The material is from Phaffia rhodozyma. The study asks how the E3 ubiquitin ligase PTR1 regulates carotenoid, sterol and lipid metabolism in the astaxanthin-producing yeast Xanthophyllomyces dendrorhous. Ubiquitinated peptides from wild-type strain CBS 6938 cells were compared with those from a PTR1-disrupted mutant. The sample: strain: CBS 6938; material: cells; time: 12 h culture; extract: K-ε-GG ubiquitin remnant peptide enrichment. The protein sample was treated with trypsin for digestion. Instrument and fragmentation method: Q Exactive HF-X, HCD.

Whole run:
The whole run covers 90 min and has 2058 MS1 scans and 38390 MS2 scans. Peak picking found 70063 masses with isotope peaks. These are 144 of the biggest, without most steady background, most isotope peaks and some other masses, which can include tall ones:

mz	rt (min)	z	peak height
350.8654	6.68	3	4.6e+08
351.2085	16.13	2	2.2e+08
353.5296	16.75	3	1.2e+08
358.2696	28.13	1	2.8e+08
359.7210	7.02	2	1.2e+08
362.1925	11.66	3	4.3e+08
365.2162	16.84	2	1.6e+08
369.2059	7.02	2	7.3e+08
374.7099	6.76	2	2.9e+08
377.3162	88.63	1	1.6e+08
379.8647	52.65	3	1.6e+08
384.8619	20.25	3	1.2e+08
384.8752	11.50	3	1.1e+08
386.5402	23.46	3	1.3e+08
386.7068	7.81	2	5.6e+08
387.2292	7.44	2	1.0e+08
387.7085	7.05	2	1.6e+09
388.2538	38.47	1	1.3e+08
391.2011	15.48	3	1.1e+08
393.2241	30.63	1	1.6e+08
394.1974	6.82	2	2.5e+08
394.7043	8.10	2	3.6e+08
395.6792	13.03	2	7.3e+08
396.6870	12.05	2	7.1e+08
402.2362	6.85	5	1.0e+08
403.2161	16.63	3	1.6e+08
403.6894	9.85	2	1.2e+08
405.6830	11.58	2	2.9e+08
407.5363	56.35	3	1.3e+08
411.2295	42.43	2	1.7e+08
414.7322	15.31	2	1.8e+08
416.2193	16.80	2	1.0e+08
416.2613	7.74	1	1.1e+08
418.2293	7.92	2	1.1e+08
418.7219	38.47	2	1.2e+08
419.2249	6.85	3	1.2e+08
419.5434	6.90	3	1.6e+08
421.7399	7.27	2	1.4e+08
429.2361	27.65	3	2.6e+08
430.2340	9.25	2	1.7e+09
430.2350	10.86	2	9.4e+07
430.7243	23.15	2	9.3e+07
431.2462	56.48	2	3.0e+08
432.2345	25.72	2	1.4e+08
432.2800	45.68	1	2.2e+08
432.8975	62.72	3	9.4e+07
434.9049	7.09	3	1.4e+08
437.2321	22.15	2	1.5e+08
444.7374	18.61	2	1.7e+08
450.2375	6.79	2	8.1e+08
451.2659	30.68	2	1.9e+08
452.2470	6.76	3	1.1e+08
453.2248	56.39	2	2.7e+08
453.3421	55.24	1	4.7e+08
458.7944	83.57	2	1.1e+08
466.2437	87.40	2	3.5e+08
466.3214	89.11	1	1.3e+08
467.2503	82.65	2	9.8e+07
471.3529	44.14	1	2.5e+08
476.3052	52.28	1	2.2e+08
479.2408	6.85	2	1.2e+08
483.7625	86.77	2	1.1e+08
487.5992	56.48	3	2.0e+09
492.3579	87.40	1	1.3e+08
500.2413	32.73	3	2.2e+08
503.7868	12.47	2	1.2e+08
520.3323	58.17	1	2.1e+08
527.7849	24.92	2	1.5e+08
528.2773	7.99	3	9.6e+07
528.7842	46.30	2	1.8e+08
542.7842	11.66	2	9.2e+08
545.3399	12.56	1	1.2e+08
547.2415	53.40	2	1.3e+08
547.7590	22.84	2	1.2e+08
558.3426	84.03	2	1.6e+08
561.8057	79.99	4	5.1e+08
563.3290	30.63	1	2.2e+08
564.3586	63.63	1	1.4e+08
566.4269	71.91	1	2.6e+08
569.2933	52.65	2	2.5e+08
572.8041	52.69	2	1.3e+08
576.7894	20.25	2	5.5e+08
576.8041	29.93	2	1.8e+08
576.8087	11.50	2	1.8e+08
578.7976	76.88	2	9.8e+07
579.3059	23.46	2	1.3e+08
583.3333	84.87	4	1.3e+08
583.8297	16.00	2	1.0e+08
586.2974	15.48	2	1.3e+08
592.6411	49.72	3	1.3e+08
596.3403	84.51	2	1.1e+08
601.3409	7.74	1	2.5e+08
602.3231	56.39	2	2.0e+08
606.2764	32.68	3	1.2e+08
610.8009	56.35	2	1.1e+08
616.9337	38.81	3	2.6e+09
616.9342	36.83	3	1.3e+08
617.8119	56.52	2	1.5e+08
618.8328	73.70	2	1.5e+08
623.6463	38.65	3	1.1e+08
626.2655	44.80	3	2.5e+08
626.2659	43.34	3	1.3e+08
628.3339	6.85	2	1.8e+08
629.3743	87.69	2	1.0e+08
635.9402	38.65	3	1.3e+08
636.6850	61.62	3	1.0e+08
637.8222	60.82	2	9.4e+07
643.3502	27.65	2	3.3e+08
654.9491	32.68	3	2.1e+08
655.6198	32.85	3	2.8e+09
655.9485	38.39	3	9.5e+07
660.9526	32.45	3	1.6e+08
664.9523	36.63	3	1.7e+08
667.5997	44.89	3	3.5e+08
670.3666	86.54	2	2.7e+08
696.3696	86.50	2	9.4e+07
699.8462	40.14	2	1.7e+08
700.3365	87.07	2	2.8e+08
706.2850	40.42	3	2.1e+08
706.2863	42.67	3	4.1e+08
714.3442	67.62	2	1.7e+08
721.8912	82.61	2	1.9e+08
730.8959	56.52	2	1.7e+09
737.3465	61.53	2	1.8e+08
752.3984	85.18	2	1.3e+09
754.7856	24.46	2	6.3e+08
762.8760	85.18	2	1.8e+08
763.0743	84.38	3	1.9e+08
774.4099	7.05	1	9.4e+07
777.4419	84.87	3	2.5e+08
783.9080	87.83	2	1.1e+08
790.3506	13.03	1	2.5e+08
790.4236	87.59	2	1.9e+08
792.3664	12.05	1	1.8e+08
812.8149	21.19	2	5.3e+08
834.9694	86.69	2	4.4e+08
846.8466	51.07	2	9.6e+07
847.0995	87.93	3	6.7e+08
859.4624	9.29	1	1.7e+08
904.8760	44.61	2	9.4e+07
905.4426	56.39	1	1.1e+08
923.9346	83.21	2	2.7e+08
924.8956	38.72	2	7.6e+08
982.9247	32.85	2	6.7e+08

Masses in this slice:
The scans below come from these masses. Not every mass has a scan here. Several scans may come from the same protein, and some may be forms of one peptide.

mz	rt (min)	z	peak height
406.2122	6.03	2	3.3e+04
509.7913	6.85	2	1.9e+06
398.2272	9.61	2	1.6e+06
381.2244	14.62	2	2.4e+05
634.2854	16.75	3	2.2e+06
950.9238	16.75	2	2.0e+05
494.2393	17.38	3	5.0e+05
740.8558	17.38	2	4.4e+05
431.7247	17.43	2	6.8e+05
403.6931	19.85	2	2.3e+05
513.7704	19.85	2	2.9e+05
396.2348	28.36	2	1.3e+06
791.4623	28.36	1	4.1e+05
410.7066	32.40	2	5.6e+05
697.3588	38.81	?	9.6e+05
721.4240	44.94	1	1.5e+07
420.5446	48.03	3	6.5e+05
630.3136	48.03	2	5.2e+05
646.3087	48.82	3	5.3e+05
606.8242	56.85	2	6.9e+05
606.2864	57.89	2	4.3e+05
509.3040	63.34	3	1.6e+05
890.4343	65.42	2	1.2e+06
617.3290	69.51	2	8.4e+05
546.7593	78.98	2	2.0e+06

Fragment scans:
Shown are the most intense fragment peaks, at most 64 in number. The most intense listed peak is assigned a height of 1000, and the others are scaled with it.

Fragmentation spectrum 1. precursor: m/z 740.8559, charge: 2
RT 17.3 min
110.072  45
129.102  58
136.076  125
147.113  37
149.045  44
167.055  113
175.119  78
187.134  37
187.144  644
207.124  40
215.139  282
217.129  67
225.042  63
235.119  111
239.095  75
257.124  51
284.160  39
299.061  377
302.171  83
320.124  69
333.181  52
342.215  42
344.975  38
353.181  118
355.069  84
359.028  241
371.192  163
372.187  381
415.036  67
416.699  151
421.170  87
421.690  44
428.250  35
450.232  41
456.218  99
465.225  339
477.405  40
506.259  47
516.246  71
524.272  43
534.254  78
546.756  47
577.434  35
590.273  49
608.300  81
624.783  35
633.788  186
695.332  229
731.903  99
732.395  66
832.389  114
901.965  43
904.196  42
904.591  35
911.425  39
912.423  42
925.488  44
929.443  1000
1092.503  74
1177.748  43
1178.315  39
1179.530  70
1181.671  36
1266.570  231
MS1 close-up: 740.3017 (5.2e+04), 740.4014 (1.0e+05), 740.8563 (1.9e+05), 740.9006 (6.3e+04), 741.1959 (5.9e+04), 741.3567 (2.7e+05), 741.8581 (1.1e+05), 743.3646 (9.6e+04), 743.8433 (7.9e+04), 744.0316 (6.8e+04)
Call: TISSYPHSSASSTR (0.99)
Fragment ions:
110.072  45 immonium H
129.102  58 ?
136.076  125 immonium Y
147.113  37 ?
149.045  44 ?
167.055  113 ?
175.119  78 y1
187.134  37 ?
187.144  644 a2
207.124  40 internal PH-CO
215.139  282 b2
217.129  67 ?
225.042  63 ?
235.119  111 internal PH
239.095  75 ?
257.124  51 ?
284.160  39 b3-H2O
299.061  377 ?
302.171  83 b3
320.124  69 ?
333.181  52 ?
342.215  42 ?
344.975  38 ?
353.181  118 ?
355.069  84 ?
359.028  241 ?
371.192  163 b4-H2O
372.187  381 ?
415.036  67 ?
416.699  151 y8²⁺
421.170  87 ?
421.690  44 ?
428.250  35 ?
450.232  41 y4
456.218  99 y9-H2O²⁺
465.225  339 y9²⁺
477.405  40 ?
506.259  47 ?
516.246  71 b10²⁺
524.272  43 ?
534.254  78 b5-H2O
546.756  47 y10²⁺
577.434  35 ?
590.273  49 y11²⁺
608.300  81 y6
624.783  35 y12-H2O²⁺
633.788  186 y12²⁺
695.332  229 y7
731.903  99 ?
732.395  66 ?
832.389  114 y8
901.965  43 ?
904.196  42 ?
904.591  35 ?
911.425  39 y9-H2O
912.423  42 y9-NH3
925.488  44 ?
929.443  1000 y9
1092.503  74 y10
1177.748  43 ?
1178.315  39 ?
1179.530  70 y11
1181.671  36 ?
1266.570  231 y12

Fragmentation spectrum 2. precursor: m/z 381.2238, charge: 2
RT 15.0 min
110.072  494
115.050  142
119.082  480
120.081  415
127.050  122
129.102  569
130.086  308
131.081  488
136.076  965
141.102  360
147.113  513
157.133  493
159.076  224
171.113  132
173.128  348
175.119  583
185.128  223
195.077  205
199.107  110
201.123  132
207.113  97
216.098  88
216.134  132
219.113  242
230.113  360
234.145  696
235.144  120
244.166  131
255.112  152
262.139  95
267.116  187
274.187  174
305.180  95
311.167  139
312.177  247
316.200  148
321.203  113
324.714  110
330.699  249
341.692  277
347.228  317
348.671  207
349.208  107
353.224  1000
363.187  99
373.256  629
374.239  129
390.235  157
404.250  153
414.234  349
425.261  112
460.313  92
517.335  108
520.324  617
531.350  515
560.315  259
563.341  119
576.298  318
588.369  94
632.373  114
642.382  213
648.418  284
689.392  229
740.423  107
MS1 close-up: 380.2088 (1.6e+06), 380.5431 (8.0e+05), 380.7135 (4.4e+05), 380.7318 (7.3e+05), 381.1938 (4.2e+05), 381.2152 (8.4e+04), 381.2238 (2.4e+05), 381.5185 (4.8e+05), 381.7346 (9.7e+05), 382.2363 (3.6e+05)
Call: TPTITTK (0.90)
Fragment ions:
110.072  494 ?
115.050  142 ?
119.082  480 ?
120.081  415 ?
127.050  122 ?
129.102  569 y1-H2O
130.086  308 y1-NH3
131.081  488 ?
136.076  965 ?
141.102  360 ?
147.113  513 y1
157.133  493 ?
159.076  224 ?
171.113  132 a2
173.128  348 ?
175.119  583 ?
185.128  223 ?
195.077  205 ?
199.107  110 b2
201.123  132 ?
207.113  97 ?
216.098  88 ?
216.134  132 ?
219.113  242 ?
230.113  360 ?
234.145  696 ?
235.144  120 ?
244.166  131 ?
255.112  152 ?
262.139  95 ?
267.116  187 ?
274.187  174 ?
305.180  95 ?
311.167  139 ?
312.177  247 ?
316.200  148 ?
321.203  113 ?
324.714  110 ?
330.699  249 y6²⁺
341.692  277 ?
347.228  317 ?
348.671  207 ?
349.208  107 y3
353.224  1000 ?
363.187  99 ?
373.256  629 ?
374.239  129 ?
390.235  157 ?
404.250  153 ?
414.234  349 ?
425.261  112 ?
460.313  92 ?
517.335  108 ?
520.324  617 ?
531.350  515 ?
560.315  259 ?
563.341  119 y5
576.298  318 ?
588.369  94 ?
632.373  114 ?
642.382  213 y6-H2O
648.418  284 ?
689.392  229 ?
740.423  107 ?

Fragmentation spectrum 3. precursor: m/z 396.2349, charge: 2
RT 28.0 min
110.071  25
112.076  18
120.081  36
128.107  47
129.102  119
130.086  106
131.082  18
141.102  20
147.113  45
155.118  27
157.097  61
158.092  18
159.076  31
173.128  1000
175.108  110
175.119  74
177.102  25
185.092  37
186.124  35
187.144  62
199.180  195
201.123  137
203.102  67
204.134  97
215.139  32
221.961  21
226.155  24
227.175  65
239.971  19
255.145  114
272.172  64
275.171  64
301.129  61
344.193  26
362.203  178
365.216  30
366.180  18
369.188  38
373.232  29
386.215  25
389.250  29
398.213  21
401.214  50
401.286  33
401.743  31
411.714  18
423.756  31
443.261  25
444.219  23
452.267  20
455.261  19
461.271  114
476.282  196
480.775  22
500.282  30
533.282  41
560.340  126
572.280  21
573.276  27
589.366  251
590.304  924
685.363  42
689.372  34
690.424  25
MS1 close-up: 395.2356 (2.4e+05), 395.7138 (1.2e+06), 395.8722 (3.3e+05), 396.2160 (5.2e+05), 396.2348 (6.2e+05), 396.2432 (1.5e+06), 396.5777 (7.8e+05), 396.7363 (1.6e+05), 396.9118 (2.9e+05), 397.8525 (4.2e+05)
Call: TTLSTLR (0.95)
Fragment ions:
110.071  25 ?
112.076  18 ?
120.081  36 ?
128.107  47 ?
129.102  119 ?
130.086  106 ?
131.082  18 ?
141.102  20 ?
147.113  45 ?
155.118  27 ?
157.097  61 ?
158.092  18 y1-NH3
159.076  31 ?
173.128  1000 ?
175.108  110 a2
175.119  74 y1
177.102  25 ?
185.092  37 b2-H2O
186.124  35 ?
187.144  62 ?
199.180  195 ?
201.123  137 ?
203.102  67 b2
204.134  97 ?
215.139  32 ?
221.961  21 ?
226.155  24 ?
227.175  65 ?
239.971  19 ?
255.145  114 ?
272.172  64 ?
275.171  64 ?
301.129  61 ?
344.193  26 ?
362.203  178 ?
365.216  30 ?
366.180  18 ?
369.188  38 ?
373.232  29 ?
386.215  25 ?
389.250  29 y3
398.213  21 ?
401.214  50 ?
401.286  33 ?
401.743  31 ?
411.714  18 ?
423.756  31 ?
443.261  25 ?
444.219  23 ?
452.267  20 ?
455.261  19 ?
461.271  114 ?
476.282  196 y4
480.775  22 ?
500.282  30 ?
533.282  41 ?
560.340  126 ?
572.280  21 ?
573.276  27 ?
589.366  251 y5
590.304  924 ?
685.363  42 ?
689.372  34 ?
690.424  25 ?
Probable second peptide in the scan: TVGFNPR, 2+, precursor 395.71. Ions: b2 201.123, y2 272.172, y3 386.215, y4 533.282, y5 590.304, y6 689.372

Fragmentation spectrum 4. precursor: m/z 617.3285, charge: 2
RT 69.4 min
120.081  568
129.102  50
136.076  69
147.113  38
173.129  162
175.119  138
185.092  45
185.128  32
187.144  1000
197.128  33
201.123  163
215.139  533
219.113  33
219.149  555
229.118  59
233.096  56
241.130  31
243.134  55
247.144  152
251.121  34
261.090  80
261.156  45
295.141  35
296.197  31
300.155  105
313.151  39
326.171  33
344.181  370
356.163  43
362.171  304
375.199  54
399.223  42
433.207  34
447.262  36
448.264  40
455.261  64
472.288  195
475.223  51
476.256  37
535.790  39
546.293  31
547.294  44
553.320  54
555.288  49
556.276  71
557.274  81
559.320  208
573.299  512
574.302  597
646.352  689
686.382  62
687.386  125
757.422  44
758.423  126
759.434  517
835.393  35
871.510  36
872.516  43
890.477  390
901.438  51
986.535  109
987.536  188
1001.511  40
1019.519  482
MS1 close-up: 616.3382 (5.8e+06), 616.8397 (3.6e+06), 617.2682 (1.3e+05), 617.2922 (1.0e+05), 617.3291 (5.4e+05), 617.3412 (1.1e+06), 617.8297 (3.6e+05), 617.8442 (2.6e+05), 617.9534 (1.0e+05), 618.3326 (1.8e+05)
Call: TLEMLSSPSIR (0.99)
Fragment ions:
120.081  568 ?
129.102  50 ?
136.076  69 ?
147.113  38 ?
173.129  162 internal LS-CO
175.119  138 y1
185.092  45 internal SP
185.128  32 ?
187.144  1000 a2
197.128  33 b2-H2O
201.123  163 internal LS
215.139  533 b2
219.113  33 ?
219.149  555 ?
229.118  59 ?
233.096  56 internal EM-CO
241.130  31 ?
243.134  55 internal LE
247.144  152 ?
251.121  34 ?
261.090  80 internal EM
261.156  45 ?
295.141  35 ?
296.197  31 ?
300.155  105 ?
313.151  39 ?
326.171  33 b3-H2O
344.181  370 b3
356.163  43 ?
362.171  304 ?
375.199  54 ?
399.223  42 ?
433.207  34 ?
447.262  36 ?
448.264  40 ?
455.261  64 y4-NH3
472.288  195 y4
475.223  51 b4
476.256  37 ?
535.790  39 ?
546.293  31 ?
547.294  44 ?
553.320  54 ?
555.288  49 ?
556.276  71 ?
557.274  81 ?
559.320  208 y5
573.299  512 ?
574.302  597 ?
646.352  689 y6
686.382  62 ?
687.386  125 ?
757.422  44 ?
758.423  126 ?
759.434  517 y7
835.393  35 ?
871.510  36 ?
872.516  43 ?
890.477  390 y8
901.438  51 ?
986.535  109 ?
987.536  188 ?
1001.511  40 y9-H2O
1019.519  482 y9
Probable second peptide in the scan: FVDIAIPTNNK, 2+, precursor 616.34. Ions: y1 147.113, b2 247.144, y2 261.156, b3 362.171, y3 375.199, b5 546.293, y5 573.299, y6 686.382, y7 757.422

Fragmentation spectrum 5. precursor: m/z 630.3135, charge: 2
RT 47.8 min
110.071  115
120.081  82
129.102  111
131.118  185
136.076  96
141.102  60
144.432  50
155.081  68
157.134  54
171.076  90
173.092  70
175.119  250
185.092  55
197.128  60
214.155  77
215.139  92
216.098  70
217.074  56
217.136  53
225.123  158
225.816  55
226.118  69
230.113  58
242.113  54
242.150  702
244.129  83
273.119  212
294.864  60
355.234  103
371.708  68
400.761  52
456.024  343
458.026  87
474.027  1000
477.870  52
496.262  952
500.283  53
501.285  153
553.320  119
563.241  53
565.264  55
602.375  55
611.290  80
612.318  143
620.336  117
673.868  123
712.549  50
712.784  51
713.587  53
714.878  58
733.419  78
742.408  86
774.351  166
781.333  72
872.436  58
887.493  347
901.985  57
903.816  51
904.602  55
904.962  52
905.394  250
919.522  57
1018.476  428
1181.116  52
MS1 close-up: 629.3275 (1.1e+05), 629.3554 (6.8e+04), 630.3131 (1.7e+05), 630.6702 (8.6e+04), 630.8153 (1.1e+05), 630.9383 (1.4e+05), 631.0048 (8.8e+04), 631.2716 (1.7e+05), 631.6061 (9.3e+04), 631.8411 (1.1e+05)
Call: IQIMYDPHSR (0.99)
Fragment ions:
110.071  115 immonium H
120.081  82 ?
129.102  111 ?
131.118  185 ?
136.076  96 immonium Y
141.102  60 ?
144.432  50 ?
155.081  68 ?
157.134  54 ?
171.076  90 ?
173.092  70 ?
175.119  250 y1
185.092  55 ?
197.128  60 ?
214.155  77 a2
215.139  92 ?
216.098  70 ?
217.074  56 ?
217.136  53 ?
225.123  158 b2-NH3
225.816  55 ?
226.118  69 ?
230.113  58 ?
242.113  54 ?
242.150  702 b2
244.129  83 ?
273.119  212 ?
294.864  60 ?
355.234  103 b3
371.708  68 ?
400.761  52 ?
456.024  343 ?
458.026  87 ?
474.027  1000 ?
477.870  52 ?
496.262  952 y4
500.283  53 ?
501.285  153 ?
553.320  119 ?
563.241  53 ?
565.264  55 y9-NH3²⁺
602.375  55 ?
611.290  80 y5
612.318  143 ?
620.336  117 ?
673.868  123 ?
712.549  50 ?
712.784  51 ?
713.587  53 ?
714.878  58 ?
733.419  78 ?
742.408  86 ?
774.351  166 y6
781.333  72 ?
872.436  58 ?
887.493  347 ?
901.985  57 ?
903.816  51 ?
904.602  55 ?
904.962  52 ?
905.394  250 y7
919.522  57 ?
1018.476  428 y8
1181.116  52 ?

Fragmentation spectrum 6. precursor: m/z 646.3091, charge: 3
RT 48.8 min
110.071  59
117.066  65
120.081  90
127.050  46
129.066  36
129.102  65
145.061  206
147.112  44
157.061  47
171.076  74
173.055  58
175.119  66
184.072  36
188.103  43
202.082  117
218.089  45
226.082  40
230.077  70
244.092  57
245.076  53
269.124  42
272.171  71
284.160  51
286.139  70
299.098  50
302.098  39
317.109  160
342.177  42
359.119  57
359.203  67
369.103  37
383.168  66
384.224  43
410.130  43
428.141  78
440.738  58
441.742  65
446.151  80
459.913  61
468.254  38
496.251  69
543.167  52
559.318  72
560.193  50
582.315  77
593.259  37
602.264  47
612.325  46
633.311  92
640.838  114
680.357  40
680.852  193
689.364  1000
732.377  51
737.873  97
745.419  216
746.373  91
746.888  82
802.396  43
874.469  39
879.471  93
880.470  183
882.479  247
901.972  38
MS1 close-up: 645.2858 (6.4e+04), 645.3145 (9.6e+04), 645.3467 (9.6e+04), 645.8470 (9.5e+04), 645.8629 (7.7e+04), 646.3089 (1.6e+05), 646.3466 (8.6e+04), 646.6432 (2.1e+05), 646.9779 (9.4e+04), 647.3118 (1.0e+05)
Call: SGGDENPGNNLHVSSLSPR (0.99)
Fragment ions:
110.071  59 immonium H
117.066  65 a2
120.081  90 ?
127.050  46 b2-H2O
129.066  36 ?
129.102  65 ?
145.061  206 b2
147.112  44 ?
157.061  47 ?
171.076  74 ?
173.055  58 internal GD
175.119  66 y1
184.072  36 b3-H2O
188.103  43 ?
202.082  117 b3
218.089  45 ?
226.082  40 internal EN-H2O
230.077  70 internal GGD
244.092  57 internal EN
245.076  53 internal DE
269.124  42 internal NPG
272.171  71 y2
284.160  51 ?
286.139  70 ?
299.098  50 b4-H2O
302.098  39 internal GDE
317.109  160 b4
342.177  42 y3-NH3
359.119  57 internal DEN
359.203  67 y3
369.103  37 ?
383.168  66 internal NPGN
384.224  43 ?
410.130  43 ?
428.141  78 b5-H2O
440.738  58 ?
441.742  65 y8²⁺
446.151  80 b5
459.913  61 ?
468.254  38 ?
496.251  69 internal PGNNL
543.167  52 b6-NH3
559.318  72 y5
560.193  50 b6
582.315  77 ?
593.259  37 ?
602.264  47 ?
612.325  46 y11²⁺
633.311  92 internal PGNNLH
640.838  114 y12²⁺
680.357  40 y13-H2O²⁺
680.852  193 y13-NH3²⁺
689.364  1000 y13²⁺
732.377  51 ?
737.873  97 y14-NH3²⁺
745.419  216 y7
746.373  91 ?
746.888  82 ?
802.396  43 y15-NH3²⁺
874.469  39 ?
879.471  93 ?
880.470  183 ?
882.479  247 y8
901.972  38 ?

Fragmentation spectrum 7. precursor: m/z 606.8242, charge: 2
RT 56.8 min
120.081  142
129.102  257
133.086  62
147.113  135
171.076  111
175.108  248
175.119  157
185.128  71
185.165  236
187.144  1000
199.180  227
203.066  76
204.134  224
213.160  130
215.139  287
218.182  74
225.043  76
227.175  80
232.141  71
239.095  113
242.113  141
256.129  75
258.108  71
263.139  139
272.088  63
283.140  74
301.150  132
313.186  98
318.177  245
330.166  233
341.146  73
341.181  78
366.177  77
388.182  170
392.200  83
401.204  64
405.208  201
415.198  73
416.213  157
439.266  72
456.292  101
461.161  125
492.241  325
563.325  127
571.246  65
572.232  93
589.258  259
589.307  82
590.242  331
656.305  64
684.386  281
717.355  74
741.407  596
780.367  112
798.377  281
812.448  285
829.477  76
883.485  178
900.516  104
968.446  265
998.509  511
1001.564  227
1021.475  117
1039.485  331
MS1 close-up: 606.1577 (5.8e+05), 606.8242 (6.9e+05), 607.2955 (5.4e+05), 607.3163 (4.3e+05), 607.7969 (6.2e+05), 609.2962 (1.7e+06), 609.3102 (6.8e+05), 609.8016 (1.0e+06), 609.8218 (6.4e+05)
Call: TIDAAGPMPLAR (0.99)
Fragment ions:
120.081  142 ?
129.102  257 ?
133.086  62 ?
147.113  135 ?
171.076  111 ?
175.108  248 ?
175.119  157 y1
185.128  71 ?
185.165  236 ?
187.144  1000 a2
199.180  227 ?
203.066  76 ?
204.134  224 ?
213.160  130 ?
215.139  287 b2
218.182  74 ?
225.043  76 ?
227.175  80 ?
232.141  71 ?
239.095  113 ?
242.113  141 ?
256.129  75 ?
258.108  71 internal DAA
263.139  139 ?
272.088  63 ?
283.140  74 ?
301.150  132 ?
313.186  98 ?
318.177  245 ?
330.166  233 b3
341.146  73 ?
341.181  78 ?
366.177  77 ?
388.182  170 ?
392.200  83 ?
401.204  64 b4
405.208  201 ?
415.198  73 ?
416.213  157 ?
439.266  72 y4-NH3
456.292  101 y4
461.161  125 ?
492.241  325 ?
563.325  127 ?
571.246  65 ?
572.232  93 ?
589.258  259 ?
589.307  82 ?
590.242  331 ?
656.305  64 ?
684.386  281 y6
717.355  74 ?
741.407  596 y7
780.367  112 ?
798.377  281 ?
812.448  285 y8
829.477  76 ?
883.485  178 y9
900.516  104 ?
968.446  265 ?
998.509  511 y10
1001.564  227 ?
1021.475  117 ?
1039.485  331 ?

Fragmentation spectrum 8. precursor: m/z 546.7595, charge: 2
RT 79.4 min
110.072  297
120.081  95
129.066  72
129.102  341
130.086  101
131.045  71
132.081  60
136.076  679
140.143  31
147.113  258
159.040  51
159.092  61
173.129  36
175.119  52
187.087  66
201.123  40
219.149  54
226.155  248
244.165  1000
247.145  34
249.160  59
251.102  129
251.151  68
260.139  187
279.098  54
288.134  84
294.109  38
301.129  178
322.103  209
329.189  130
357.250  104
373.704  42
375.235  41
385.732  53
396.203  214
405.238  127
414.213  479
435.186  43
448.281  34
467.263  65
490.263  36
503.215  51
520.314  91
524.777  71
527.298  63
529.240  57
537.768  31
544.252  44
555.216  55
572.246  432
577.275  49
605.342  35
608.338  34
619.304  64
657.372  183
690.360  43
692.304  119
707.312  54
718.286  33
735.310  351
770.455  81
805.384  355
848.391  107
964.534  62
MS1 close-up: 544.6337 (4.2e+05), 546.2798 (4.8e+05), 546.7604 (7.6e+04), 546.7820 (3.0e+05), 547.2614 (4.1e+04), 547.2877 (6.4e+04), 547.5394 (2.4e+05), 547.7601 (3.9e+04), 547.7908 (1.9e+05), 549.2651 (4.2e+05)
Call: TWWEDSIR (0.90)
Fragment ions:
110.072  297 ?
120.081  95 ?
129.066  72 ?
129.102  341 ?
130.086  101 ?
131.045  71 ?
132.081  60 ?
136.076  679 ?
140.143  31 ?
147.113  258 ?
159.040  51 ?
159.092  61 immonium W
173.129  36 ?
175.119  52 y1
187.087  66 ?
201.123  40 ?
219.149  54 ?
226.155  248 ?
244.165  1000 ?
247.145  34 ?
249.160  59 ?
251.102  129 ?
251.151  68 ?
260.139  187 a2
279.098  54 ?
288.134  84 b2
294.109  38 ?
301.129  178 ?
322.103  209 ?
329.189  130 ?
357.250  104 ?
373.704  42 ?
375.235  41 y3
385.732  53 ?
396.203  214 ?
405.238  127 ?
414.213  479 ?
435.186  43 ?
448.281  34 ?
467.263  65 ?
490.263  36 y4
503.215  51 ?
520.314  91 ?
524.777  71 ?
527.298  63 ?
529.240  57 ?
537.768  31 ?
544.252  44 ?
555.216  55 ?
572.246  432 ?
577.275  49 ?
605.342  35 ?
608.338  34 ?
619.304  64 y5
657.372  183 ?
690.360  43 ?
692.304  119 ?
707.312  54 ?
718.286  33 b5
735.310  351 ?
770.455  81 ?
805.384  355 y6
848.391  107 ?
964.534  62 ?

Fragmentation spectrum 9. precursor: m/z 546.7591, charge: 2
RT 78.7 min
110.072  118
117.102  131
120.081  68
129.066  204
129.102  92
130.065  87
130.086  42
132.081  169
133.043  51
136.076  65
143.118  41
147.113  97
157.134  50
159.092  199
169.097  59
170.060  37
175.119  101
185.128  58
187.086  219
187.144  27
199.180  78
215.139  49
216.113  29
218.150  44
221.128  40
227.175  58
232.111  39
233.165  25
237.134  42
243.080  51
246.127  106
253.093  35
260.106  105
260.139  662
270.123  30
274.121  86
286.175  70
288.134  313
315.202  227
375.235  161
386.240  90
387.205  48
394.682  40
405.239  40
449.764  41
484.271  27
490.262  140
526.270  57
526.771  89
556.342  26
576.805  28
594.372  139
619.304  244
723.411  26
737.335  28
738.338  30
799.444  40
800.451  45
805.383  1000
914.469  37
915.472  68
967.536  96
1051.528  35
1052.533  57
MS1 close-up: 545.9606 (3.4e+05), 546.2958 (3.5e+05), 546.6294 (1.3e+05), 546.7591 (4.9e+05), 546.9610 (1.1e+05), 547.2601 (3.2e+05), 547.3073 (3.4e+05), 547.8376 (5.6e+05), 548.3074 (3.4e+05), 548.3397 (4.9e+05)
Same precursor as scan 8. Recurring here: scan 8's b2, y1, y3, y4, y5 and y6.
Call: TWWEDSIR (0.99)
Fragment ions:
110.072  118 ?
117.102  131 ?
120.081  68 ?
129.066  204 ?
129.102  92 ?
130.065  87 ?
130.086  42 ?
132.081  169 ?
133.043  51 ?
136.076  65 ?
143.118  41 ?
147.113  97 ?
157.134  50 ?
159.092  199 immonium W
169.097  59 ?
170.060  37 ?
175.119  101 y1
185.128  58 ?
187.086  219 ?
187.144  27 ?
199.180  78 ?
215.139  49 ?
216.113  29 ?
218.150  44 ?
221.128  40 ?
227.175  58 ?
232.111  39 ?
233.165  25 ?
237.134  42 ?
243.080  51 ?
246.127  106 ?
253.093  35 ?
260.106  105 ?
260.139  662 a2
270.123  30 b2-H2O
274.121  86 ?
286.175  70 ?
288.134  313 b2
315.202  227 ?
375.235  161 y3
386.240  90 ?
387.205  48 ?
394.682  40 y6-NH3²⁺
405.239  40 ?
449.764  41 ?
484.271  27 ?
490.262  140 y4
526.270  57 ?
526.771  89 ?
556.342  26 ?
576.805  28 ?
594.372  139 ?
619.304  244 y5
723.411  26 ?
737.335  28 ?
738.338  30 ?
799.444  40 ?
800.451  45 ?
805.383  1000 y6
914.469  37 ?
915.472  68 ?
967.536  96 ?
1051.528  35 ?
1052.533  57 ?

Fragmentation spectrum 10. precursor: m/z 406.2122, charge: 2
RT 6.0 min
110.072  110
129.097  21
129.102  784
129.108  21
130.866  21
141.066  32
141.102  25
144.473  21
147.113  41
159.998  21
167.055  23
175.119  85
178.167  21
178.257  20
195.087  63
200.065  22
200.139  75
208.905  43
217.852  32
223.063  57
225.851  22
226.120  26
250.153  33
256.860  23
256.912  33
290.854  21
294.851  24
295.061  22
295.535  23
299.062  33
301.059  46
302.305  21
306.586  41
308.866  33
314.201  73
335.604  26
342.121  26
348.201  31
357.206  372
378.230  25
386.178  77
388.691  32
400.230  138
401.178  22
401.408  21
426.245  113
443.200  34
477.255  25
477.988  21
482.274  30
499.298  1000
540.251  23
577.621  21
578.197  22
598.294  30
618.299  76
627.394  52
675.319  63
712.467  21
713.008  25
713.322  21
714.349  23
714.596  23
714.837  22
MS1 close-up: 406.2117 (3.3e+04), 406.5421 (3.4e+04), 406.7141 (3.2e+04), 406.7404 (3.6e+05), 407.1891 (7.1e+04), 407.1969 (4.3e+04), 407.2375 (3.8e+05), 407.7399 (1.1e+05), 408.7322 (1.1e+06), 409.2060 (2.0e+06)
Call: GRGDGPPR (0.90)
Fragment ions:
110.072  110 ?
129.097  21 ?
129.102  784 ?
129.108  21 ?
130.866  21 ?
141.066  32 ?
141.102  25 ?
144.473  21 ?
147.113  41 ?
159.998  21 ?
167.055  23 ?
175.119  85 y1
178.167  21 ?
178.257  20 ?
195.087  63 ?
200.065  22 ?
200.139  75 ?
208.905  43 ?
217.852  32 ?
223.063  57 ?
225.851  22 ?
226.120  26 ?
250.153  33 ?
256.860  23 ?
256.912  33 ?
290.854  21 ?
294.851  24 ?
295.061  22 ?
295.535  23 ?
299.062  33 ?
301.059  46 ?
302.305  21 ?
306.586  41 ?
308.866  33 ?
314.201  73 ?
335.604  26 ?
342.121  26 ?
348.201  31 ?
357.206  372 ?
378.230  25 ?
386.178  77 b4
388.691  32 ?
400.230  138 ?
401.178  22 ?
401.408  21 ?
426.245  113 y4
443.200  34 b5
477.255  25 ?
477.988  21 ?
482.274  30 ?
499.298  1000 ?
540.251  23 b6
577.621  21 ?
578.197  22 ?
598.294  30 y6
618.299  76 ?
627.394  52 ?
675.319  63 ?
712.467  21 ?
713.008  25 ?
713.322  21 ?
714.349  23 ?
714.596  23 ?
714.837  22 ?

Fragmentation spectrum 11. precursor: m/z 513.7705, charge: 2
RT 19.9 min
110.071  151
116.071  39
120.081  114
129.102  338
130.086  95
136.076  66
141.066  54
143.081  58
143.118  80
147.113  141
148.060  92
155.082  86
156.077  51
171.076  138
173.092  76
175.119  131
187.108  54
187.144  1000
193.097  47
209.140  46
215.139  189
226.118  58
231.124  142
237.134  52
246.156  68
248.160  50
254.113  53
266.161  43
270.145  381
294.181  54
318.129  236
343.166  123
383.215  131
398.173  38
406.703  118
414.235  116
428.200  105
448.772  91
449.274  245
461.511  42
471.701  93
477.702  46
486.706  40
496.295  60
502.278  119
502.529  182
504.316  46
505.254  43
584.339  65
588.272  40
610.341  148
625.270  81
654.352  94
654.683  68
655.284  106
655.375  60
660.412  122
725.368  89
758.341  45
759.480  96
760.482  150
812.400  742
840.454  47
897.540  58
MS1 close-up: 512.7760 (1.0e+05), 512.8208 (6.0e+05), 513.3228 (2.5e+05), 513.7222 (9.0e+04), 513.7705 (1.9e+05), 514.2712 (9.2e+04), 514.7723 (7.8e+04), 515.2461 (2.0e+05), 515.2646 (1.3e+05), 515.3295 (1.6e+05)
Call: TLSDNIHAR (0.99)
Fragment ions:
110.071  151 immonium H
116.071  39 ?
120.081  114 ?
129.102  338 ?
130.086  95 ?
136.076  66 ?
141.066  54 ?
143.081  58 ?
143.118  80 ?
147.113  141 ?
148.060  92 ?
155.082  86 ?
156.077  51 ?
171.076  138 ?
173.092  76 ?
175.119  131 y1
187.108  54 ?
187.144  1000 a2
193.097  47 ?
209.140  46 ?
215.139  189 b2
226.118  58 ?
231.124  142 ?
237.134  52 ?
246.156  68 y2
248.160  50 ?
254.113  53 ?
266.161  43 ?
270.145  381 ?
294.181  54 ?
318.129  236 ?
343.166  123 ?
383.215  131 y3
398.173  38 ?
406.703  118 y7²⁺
414.235  116 ?
428.200  105 ?
448.772  91 ?
449.274  245 ?
461.511  42 ?
471.701  93 ?
477.702  46 ?
486.706  40 ?
496.295  60 y4
502.278  119 ?
502.529  182 ?
504.316  46 ?
505.254  43 p-NH3²⁺
584.339  65 ?
588.272  40 ?
610.341  148 y5
625.270  81 ?
654.352  94 ?
654.683  68 ?
655.284  106 ?
655.375  60 ?
660.412  122 ?
725.368  89 y6
758.341  45 ?
759.480  96 ?
760.482  150 ?
812.400  742 y7
840.454  47 ?
897.540  58 ?

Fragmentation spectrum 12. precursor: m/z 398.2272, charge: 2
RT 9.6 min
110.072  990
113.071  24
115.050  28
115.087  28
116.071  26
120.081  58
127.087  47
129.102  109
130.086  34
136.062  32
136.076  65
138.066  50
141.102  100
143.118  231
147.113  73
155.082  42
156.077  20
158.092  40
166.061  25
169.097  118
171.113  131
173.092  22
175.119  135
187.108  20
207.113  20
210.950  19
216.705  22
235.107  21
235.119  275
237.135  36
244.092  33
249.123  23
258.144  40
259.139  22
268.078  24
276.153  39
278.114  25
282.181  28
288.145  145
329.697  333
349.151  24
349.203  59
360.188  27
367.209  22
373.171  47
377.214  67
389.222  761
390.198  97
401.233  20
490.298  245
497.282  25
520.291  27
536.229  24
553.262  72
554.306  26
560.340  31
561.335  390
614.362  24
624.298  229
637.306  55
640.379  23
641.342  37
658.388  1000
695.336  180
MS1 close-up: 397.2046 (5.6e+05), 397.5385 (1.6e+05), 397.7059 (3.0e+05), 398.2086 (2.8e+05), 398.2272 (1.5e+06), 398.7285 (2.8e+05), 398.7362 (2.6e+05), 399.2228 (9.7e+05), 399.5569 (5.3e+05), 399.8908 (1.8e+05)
Call: HPALTTR (0.99)
Fragment ions:
110.072  990 immonium H
113.071  24 ?
115.050  28 ?
115.087  28 ?
116.071  26 ?
120.081  58 ?
127.087  47 ?
129.102  109 ?
130.086  34 ?
136.062  32 ?
136.076  65 ?
138.066  50 ?
141.102  100 internal PA-CO
143.118  231 ?
147.113  73 ?
155.082  42 ?
156.077  20 ?
158.092  40 y1-NH3
166.061  25 ?
169.097  118 internal PA
171.113  131 ?
173.092  22 ?
175.119  135 y1
187.108  20 ?
207.113  20 ?
210.950  19 ?
216.705  22 ?
235.107  21 ?
235.119  275 b2
237.135  36 ?
244.092  33 ?
249.123  23 ?
258.144  40 ?
259.139  22 y2-NH3
268.078  24 ?
276.153  39 ?
278.114  25 ?
282.181  28 internal PAL
288.145  145 b3-H2O
329.697  333 y6²⁺
349.151  24 ?
349.203  59 ?
360.188  27 y3-NH3
367.209  22 ?
373.171  47 ?
377.214  67 y3
389.222  761 p-H2O²⁺
390.198  97 ?
401.233  20 b4-H2O
490.298  245 y4
497.282  25 ?
520.291  27 b5
536.229  24 ?
553.262  72 ?
554.306  26 ?
560.340  31 ?
561.335  390 y5
614.362  24 ?
624.298  229 ?
637.306  55 ?
640.379  23 y6-H2O
641.342  37 ?
658.388  1000 y6
695.336  180 ?

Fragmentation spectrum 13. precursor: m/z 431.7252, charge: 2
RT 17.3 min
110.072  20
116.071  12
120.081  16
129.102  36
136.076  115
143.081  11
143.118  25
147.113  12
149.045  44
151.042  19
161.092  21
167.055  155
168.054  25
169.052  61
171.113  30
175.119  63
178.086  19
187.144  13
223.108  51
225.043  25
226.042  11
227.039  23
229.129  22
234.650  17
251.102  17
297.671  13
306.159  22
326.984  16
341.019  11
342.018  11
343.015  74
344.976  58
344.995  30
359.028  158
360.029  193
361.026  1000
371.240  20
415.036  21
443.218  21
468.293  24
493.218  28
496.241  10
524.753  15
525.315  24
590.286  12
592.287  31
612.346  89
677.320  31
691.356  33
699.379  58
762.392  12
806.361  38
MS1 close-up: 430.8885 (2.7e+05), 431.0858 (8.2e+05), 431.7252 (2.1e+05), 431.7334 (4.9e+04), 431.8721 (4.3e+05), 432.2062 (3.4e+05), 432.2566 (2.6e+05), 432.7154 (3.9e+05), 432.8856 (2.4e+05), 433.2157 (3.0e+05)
Call: YSSGPPVR (0.99)
Fragment ions:
110.072  20 ?
116.071  12 ?
120.081  16 ?
129.102  36 ?
136.076  115 immonium Y
143.081  11 ?
143.118  25 ?
147.113  12 ?
149.045  44 ?
151.042  19 ?
161.092  21 ?
167.055  155 ?
168.054  25 ?
169.052  61 ?
171.113  30 ?
175.119  63 y1
178.086  19 ?
187.144  13 ?
223.108  51 a2
225.043  25 ?
226.042  11 ?
227.039  23 ?
229.129  22 ?
234.650  17 y4²⁺
251.102  17 b2
297.671  13 y6-H2O²⁺
306.159  22 ?
326.984  16 ?
341.019  11 ?
342.018  11 ?
343.015  74 ?
344.976  58 ?
344.995  30 ?
359.028  158 ?
360.029  193 ?
361.026  1000 ?
371.240  20 y3
415.036  21 ?
443.218  21 ?
468.293  24 y4
493.218  28 ?
496.241  10 ?
524.753  15 ?
525.315  24 y5
590.286  12 ?
592.287  31 ?
612.346  89 y6
677.320  31 ?
691.356  33 ?
699.379  58 y7
762.392  12 ?
806.361  38 ?

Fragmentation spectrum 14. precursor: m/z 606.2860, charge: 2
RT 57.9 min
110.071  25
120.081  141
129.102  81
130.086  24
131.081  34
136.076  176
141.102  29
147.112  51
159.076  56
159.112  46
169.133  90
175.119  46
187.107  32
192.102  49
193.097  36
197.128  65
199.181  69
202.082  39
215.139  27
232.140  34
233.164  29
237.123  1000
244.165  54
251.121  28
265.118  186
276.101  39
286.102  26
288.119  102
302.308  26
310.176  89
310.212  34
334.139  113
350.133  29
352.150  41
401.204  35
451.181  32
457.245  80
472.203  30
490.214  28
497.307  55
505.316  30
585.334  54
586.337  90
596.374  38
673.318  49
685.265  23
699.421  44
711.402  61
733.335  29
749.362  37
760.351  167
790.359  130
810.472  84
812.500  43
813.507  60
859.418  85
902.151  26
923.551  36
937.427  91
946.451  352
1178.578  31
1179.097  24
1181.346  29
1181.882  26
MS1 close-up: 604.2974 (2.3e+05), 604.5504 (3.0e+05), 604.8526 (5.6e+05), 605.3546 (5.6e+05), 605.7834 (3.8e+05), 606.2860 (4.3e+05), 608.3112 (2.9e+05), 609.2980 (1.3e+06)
Call: TYSVSSEFYK at M+1 (0.99)
Fragment ions:
110.071  25 ?
120.081  141 immonium F
129.102  81 y1-H2O
130.086  24 y1-NH3
131.081  34 ?
136.076  176 immonium Y
141.102  29 ?
147.112  51 y1
159.076  56 ?
159.112  46 internal SV-CO
169.133  90 ?
175.119  46 ?
187.107  32 internal SV
192.102  49 ?
193.097  36 ?
197.128  65 ?
199.181  69 ?
202.082  39 ?
215.139  27 ?
232.140  34 ?
233.164  29 ?
237.123  1000 a2
244.165  54 ?
251.121  28 ?
265.118  186 b2
276.101  39 ?
286.102  26 ?
288.119  102 ?
302.308  26 ?
310.176  89 y2
310.212  34 ?
334.139  113 b3-H2O
350.133  29 ?
352.150  41 b3
401.204  35 ?
451.181  32 internal SSEF
457.245  80 y3
472.203  30 ?
490.214  28 ?
497.307  55 ?
505.316  30 ?
585.334  54 ?
586.337  90 ?
596.374  38 ?
673.318  49 y5
685.265  23 ?
699.421  44 ?
711.402  61 ?
733.335  29 ?
749.362  37 ?
760.351  167 y6
790.359  130 ?
810.472  84 ?
812.500  43 ?
813.507  60 ?
859.418  85 y7
902.151  26 ?
923.551  36 ?
937.427  91 ?
946.451  352 y8
1178.578  31 ?
1179.097  24 ?
1181.346  29 ?
1181.882  26 ?

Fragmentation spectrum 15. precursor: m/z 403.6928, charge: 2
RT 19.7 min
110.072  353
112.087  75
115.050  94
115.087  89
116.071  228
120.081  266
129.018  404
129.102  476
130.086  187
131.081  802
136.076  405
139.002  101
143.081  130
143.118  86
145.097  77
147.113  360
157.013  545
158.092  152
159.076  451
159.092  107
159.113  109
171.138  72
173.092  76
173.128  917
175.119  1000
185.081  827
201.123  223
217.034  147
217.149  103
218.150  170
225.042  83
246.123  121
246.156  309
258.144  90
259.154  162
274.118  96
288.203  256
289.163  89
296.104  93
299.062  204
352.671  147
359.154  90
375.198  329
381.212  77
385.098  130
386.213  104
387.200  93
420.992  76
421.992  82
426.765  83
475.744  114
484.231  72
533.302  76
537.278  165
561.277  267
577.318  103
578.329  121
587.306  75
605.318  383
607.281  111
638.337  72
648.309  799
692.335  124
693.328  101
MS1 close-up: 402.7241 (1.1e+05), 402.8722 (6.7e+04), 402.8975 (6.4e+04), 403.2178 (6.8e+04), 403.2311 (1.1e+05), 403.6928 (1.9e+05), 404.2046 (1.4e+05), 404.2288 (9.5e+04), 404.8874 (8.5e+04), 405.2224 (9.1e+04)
Call: SASWEAR (0.99)
Fragment ions:
110.072  353 ?
112.087  75 immonium R-NH3
115.050  94 ?
115.087  89 ?
116.071  228 ?
120.081  266 ?
129.018  404 ?
129.102  476 ?
130.086  187 ?
131.081  802 a2
136.076  405 ?
139.002  101 ?
143.081  130 ?
143.118  86 ?
145.097  77 ?
147.113  360 ?
157.013  545 ?
158.092  152 y1-NH3
159.076  451 b2
159.092  107 immonium W
159.113  109 ?
171.138  72 ?
173.092  76 ?
173.128  917 ?
175.119  1000 y1
185.081  827 ?
201.123  223 ?
217.034  147 ?
217.149  103 ?
218.150  170 ?
225.042  83 ?
246.123  121 ?
246.156  309 y2
258.144  90 ?
259.154  162 ?
274.118  96 ?
288.203  256 ?
289.163  89 ?
296.104  93 ?
299.062  204 ?
352.671  147 ?
359.154  90 ?
375.198  329 y3
381.212  77 ?
385.098  130 ?
386.213  104 ?
387.200  93 ?
420.992  76 ?
421.992  82 ?
426.765  83 ?
475.744  114 ?
484.231  72 ?
533.302  76 ?
537.278  165 ?
561.277  267 y4
577.318  103 ?
578.329  121 ?
587.306  75 ?
605.318  383 ?
607.281  111 ?
638.337  72 ?
648.309  799 y5
692.335  124 ?
693.328  101 ?

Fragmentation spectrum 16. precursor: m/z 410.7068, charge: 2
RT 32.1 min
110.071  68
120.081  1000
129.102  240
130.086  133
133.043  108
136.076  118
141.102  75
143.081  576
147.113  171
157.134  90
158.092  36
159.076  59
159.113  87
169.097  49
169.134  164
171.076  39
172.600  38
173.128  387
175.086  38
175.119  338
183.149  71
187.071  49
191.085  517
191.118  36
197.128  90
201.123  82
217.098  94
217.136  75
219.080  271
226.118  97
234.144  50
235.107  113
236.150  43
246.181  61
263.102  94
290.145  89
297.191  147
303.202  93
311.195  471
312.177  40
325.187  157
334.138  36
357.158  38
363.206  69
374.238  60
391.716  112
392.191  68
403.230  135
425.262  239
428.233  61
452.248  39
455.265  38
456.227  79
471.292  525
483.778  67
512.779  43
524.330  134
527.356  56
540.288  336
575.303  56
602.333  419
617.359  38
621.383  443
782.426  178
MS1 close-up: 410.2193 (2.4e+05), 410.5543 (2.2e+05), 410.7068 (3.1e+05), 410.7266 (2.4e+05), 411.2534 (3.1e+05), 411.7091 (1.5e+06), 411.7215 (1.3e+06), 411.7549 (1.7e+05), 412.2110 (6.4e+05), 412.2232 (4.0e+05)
Call: SMMPAGVK (0.99)
Fragment ions:
110.071  68 ?
120.081  1000 ?
129.102  240 y1-H2O
130.086  133 y1-NH3
133.043  108 ?
136.076  118 ?
141.102  75 ?
143.081  576 ?
147.113  171 y1
157.134  90 ?
158.092  36 ?
159.076  59 ?
159.113  87 ?
169.097  49 ?
169.134  164 ?
171.076  39 ?
172.600  38 ?
173.128  387 ?
175.086  38 ?
175.119  338 ?
183.149  71 ?
187.071  49 ?
191.085  517 a2
191.118  36 ?
197.128  90 ?
201.123  82 ?
217.098  94 ?
217.136  75 ?
219.080  271 b2
226.118  97 internal PAG
234.144  50 ?
235.107  113 ?
236.150  43 y5²⁺
246.181  61 y2
263.102  94 ?
290.145  89 ?
297.191  147 ?
303.202  93 y3
311.195  471 ?
312.177  40 ?
325.187  157 internal PAGV
334.138  36 ?
357.158  38 internal MPAG
363.206  69 ?
374.238  60 y4
391.716  112 ?
392.191  68 ?
403.230  135 ?
425.262  239 ?
428.233  61 ?
452.248  39 ?
455.265  38 ?
456.227  79 ?
471.292  525 y5
483.778  67 ?
512.779  43 ?
524.330  134 ?
527.356  56 ?
540.288  336 ?
575.303  56 ?
602.333  419 y6
617.359  38 ?
621.383  443 ?
782.426  178 ?

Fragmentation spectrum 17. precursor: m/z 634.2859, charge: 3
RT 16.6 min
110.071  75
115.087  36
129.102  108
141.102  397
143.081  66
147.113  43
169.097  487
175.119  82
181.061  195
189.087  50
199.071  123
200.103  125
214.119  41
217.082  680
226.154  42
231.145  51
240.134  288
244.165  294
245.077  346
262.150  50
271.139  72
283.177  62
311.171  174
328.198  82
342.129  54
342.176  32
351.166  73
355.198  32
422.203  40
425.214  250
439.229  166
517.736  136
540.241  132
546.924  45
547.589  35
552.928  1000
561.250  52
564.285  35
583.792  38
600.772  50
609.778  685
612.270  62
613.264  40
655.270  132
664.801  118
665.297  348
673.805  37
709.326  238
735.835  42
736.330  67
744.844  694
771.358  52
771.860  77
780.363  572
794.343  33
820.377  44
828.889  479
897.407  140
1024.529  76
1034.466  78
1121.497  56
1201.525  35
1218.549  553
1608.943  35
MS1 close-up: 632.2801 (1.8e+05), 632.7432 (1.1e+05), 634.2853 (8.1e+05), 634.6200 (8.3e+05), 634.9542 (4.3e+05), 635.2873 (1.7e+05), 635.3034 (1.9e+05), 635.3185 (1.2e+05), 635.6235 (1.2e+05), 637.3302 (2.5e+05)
Call: DEPAAAQPSHK[GG]DDYSR (0.99)
Fragment ions:
110.071  75 immonium H
115.087  36 internal AA-CO
129.102  108 ?
141.102  397 internal PA-CO
143.081  66 internal AA
147.113  43 ?
169.097  487 internal PA
175.119  82 y1
181.061  195 ?
189.087  50 ?
199.071  123 ?
200.103  125 internal AQ
214.119  41 internal AAA
217.082  680 a2
226.154  42 ?
231.145  51 ?
240.134  288 internal PAA
244.165  294 ?
245.077  346 b2
262.150  50 y2
271.139  72 internal AAQ
283.177  62 ?
311.171  174 internal PAAA
328.198  82 ?
342.129  54 b3
342.176  32 internal AAAQ
351.166  73 ?
355.198  32 ?
422.203  40 ?
425.214  250 y3
439.229  166 internal PAAAQ
517.736  136 y7²⁺
540.241  132 y4
546.924  45 ?
547.589  35 ?
552.928  1000 y14³⁺
561.250  52 y8²⁺
564.285  35 internal PSHK[GG]
583.792  38 ?
600.772  50 y9-H2O²⁺
609.778  685 y9²⁺
612.270  62 ?
613.264  40 ?
655.270  132 y5
664.801  118 y10-H2O²⁺
665.297  348 ?
673.805  37 y10²⁺
709.326  238 y11²⁺
735.835  42 y12-H2O²⁺
736.330  67 y12-NH3²⁺
744.844  694 y12²⁺
771.358  52 y13-H2O²⁺
771.860  77 y13-H2O²⁺ M+1
780.363  572 ?
794.343  33 internal PSHK[GG]DD
820.377  44 y14-NH3²⁺
828.889  479 y14²⁺
897.407  140 y6
1024.529  76 ?
1034.466  78 y7
1121.497  56 y8
1201.525  35 y9-NH3
1218.549  553 y9
1608.943  35 ?

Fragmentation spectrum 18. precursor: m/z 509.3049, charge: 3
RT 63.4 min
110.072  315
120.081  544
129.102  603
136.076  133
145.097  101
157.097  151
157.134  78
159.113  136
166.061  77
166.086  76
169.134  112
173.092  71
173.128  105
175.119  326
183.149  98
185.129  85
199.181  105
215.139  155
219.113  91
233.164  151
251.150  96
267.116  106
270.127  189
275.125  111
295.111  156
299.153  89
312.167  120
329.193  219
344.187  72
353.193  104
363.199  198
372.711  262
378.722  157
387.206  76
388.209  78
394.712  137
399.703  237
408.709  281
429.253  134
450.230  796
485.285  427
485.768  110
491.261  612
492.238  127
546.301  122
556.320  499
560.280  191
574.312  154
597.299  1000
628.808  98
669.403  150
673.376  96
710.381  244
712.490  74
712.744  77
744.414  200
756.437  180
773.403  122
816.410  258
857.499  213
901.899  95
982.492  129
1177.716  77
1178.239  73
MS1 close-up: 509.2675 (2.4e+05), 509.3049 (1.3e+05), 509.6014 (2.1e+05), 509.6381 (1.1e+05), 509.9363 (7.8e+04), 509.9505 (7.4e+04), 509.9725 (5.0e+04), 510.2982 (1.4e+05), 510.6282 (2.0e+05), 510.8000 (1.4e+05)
Call: SVLHHVALLAGVPGR (0.99)
Fragment ions:
110.072  315 immonium H
120.081  544 ?
129.102  603 ?
136.076  133 ?
145.097  101 ?
157.097  151 ?
157.134  78 ?
159.113  136 a2
166.061  77 ?
166.086  76 ?
169.134  112 ?
173.092  71 ?
173.128  105 ?
175.119  326 y1
183.149  98 ?
185.129  85 ?
199.181  105 ?
215.139  155 ?
219.113  91 ?
233.164  151 ?
251.150  96 ?
267.116  106 ?
270.127  189 ?
275.125  111 ?
295.111  156 ?
299.153  89 ?
312.167  120 y3-NH3
329.193  219 y3
344.187  72 ?
353.193  104 ?
363.199  198 ?
372.711  262 b7²⁺
378.722  157 ?
387.206  76 ?
388.209  78 internal LHH
394.712  137 ?
399.703  237 ?
408.709  281 ?
429.253  134 b8²⁺
450.230  796 ?
485.285  427 y5
485.768  110 ?
491.261  612 ?
492.238  127 ?
546.301  122 ?
556.320  499 y6
560.280  191 ?
574.312  154 b5
597.299  1000 ?
628.808  98 ?
669.403  150 y7
673.376  96 b6
710.381  244 ?
712.490  74 ?
712.744  77 ?
744.414  200 b7
756.437  180 ?
773.403  122 ?
816.410  258 ?
857.499  213 b8
901.899  95 ?
982.492  129 ?
1177.716  77 ?
1178.239  73 ?

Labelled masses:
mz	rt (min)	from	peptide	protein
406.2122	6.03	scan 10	GRGDGPPR	Related to transformer-2 protein homolog (A0A0F7SMX7)
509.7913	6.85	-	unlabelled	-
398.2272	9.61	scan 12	HPALTTR	Uncharacterized conserved protein (A0A0F7SRT5)
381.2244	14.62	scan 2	TPTITTK	Uncharacterized conserved protein (A0A0F7SRT5)
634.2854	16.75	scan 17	DEPAAAQPSHK[GG]DDYSR	Related to transformer-2 protein homolog (A0A0F7SMX7)
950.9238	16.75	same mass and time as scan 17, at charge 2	DEPAAAQPSHK[GG]DDYSR	Related to transformer-2 protein homolog (A0A0F7SMX7)
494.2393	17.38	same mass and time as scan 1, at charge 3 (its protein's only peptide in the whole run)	TISSYPHSSASSTR	Phosphatases ii (A0A0F7SPV4) (rests on one peptide)
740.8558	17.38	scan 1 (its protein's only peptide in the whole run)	TISSYPHSSASSTR	Phosphatases ii (A0A0F7SPV4) (rests on one peptide)
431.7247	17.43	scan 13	YSSGPPVR	Related to transformer-2 protein homolog (A0A0F7SMX7)
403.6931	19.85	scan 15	SASWEAR	rRNA-processing protein (A0A0F7SIV9)
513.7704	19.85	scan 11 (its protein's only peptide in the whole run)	TLSDNIHAR	Uncharacterized protein (A0A0F7SHQ6) (rests on one peptide)
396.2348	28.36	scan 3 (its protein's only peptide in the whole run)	TTLSTLR	BCL2-associated athanogene-like proteins and related BAG family chaperone regulators (A0A0F7SHD4) (rests on one peptide)
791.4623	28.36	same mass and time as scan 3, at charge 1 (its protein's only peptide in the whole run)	TTLSTLR	BCL2-associated athanogene-like proteins and related BAG family chaperone regulators (A0A0F7SHD4) (rests on one peptide)
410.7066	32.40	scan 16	SMMPAGVK	rRNA-processing protein (A0A0F7SIV9)
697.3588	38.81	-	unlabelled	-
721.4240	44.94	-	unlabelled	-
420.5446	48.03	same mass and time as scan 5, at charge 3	IQIMYDPHSR	Related to transformer-2 protein homolog (A0A0F7SMX7)
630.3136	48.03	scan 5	IQIMYDPHSR	Related to transformer-2 protein homolog (A0A0F7SMX7)
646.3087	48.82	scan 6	SGGDENPGNNLHVSSLSPR	Related to transformer-2 protein homolog (A0A0F7SMX7)
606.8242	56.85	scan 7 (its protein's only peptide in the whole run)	TIDAAGPMPLAR	Protein arginine methyltransferase NDUFAF7 (A0A0F7SQA8) (rests on one peptide)
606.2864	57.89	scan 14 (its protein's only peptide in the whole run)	TYSVSSEFYK at M+1	Uncharacterized protein (A0A0F7SHQ6) (rests on one peptide)
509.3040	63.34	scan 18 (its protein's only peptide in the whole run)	SVLHHVALLAGVPGR	Transcription regulator HTH, APSES-type DNA-binding domain (A0A0F7SHW4) (rests on one peptide)
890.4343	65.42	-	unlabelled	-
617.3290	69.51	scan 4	TLEMLSSPSIR	Uncharacterized conserved protein (A0A0F7SRT5)
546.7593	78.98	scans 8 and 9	TWWEDSIR	Uncharacterized conserved protein (A0A0F7SRT5)

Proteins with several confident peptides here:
- Scans 2, 4, 8, 9 and 12: 4 peptides of Uncharacterized conserved protein (A0A0F7SRT5, Phaffia rhodozyma). These scans cover residues 2-8, 68-74, 89-99 and 109-116 of its 120 residues.
- Scans 5, 6, 10, 13 and 17: 5 peptides of Related to transformer-2 protein homolog (A0A0F7SMX7, Phaffia rhodozyma). These scans cover residues 11-26, 60-86, 105-114 and 201-208 of its 332 residues.
- Scans 11 and 14: 2 peptides of Uncharacterized protein (A0A0F7SHQ6, Phaffia rhodozyma). These scans cover residues 129-137 and 310-319 of its 1151 residues.
- Scans 15 and 16: 2 peptides of rRNA-processing protein (A0A0F7SIV9, Phaffia rhodozyma). These scans cover residues 47-61 of its 133 residues.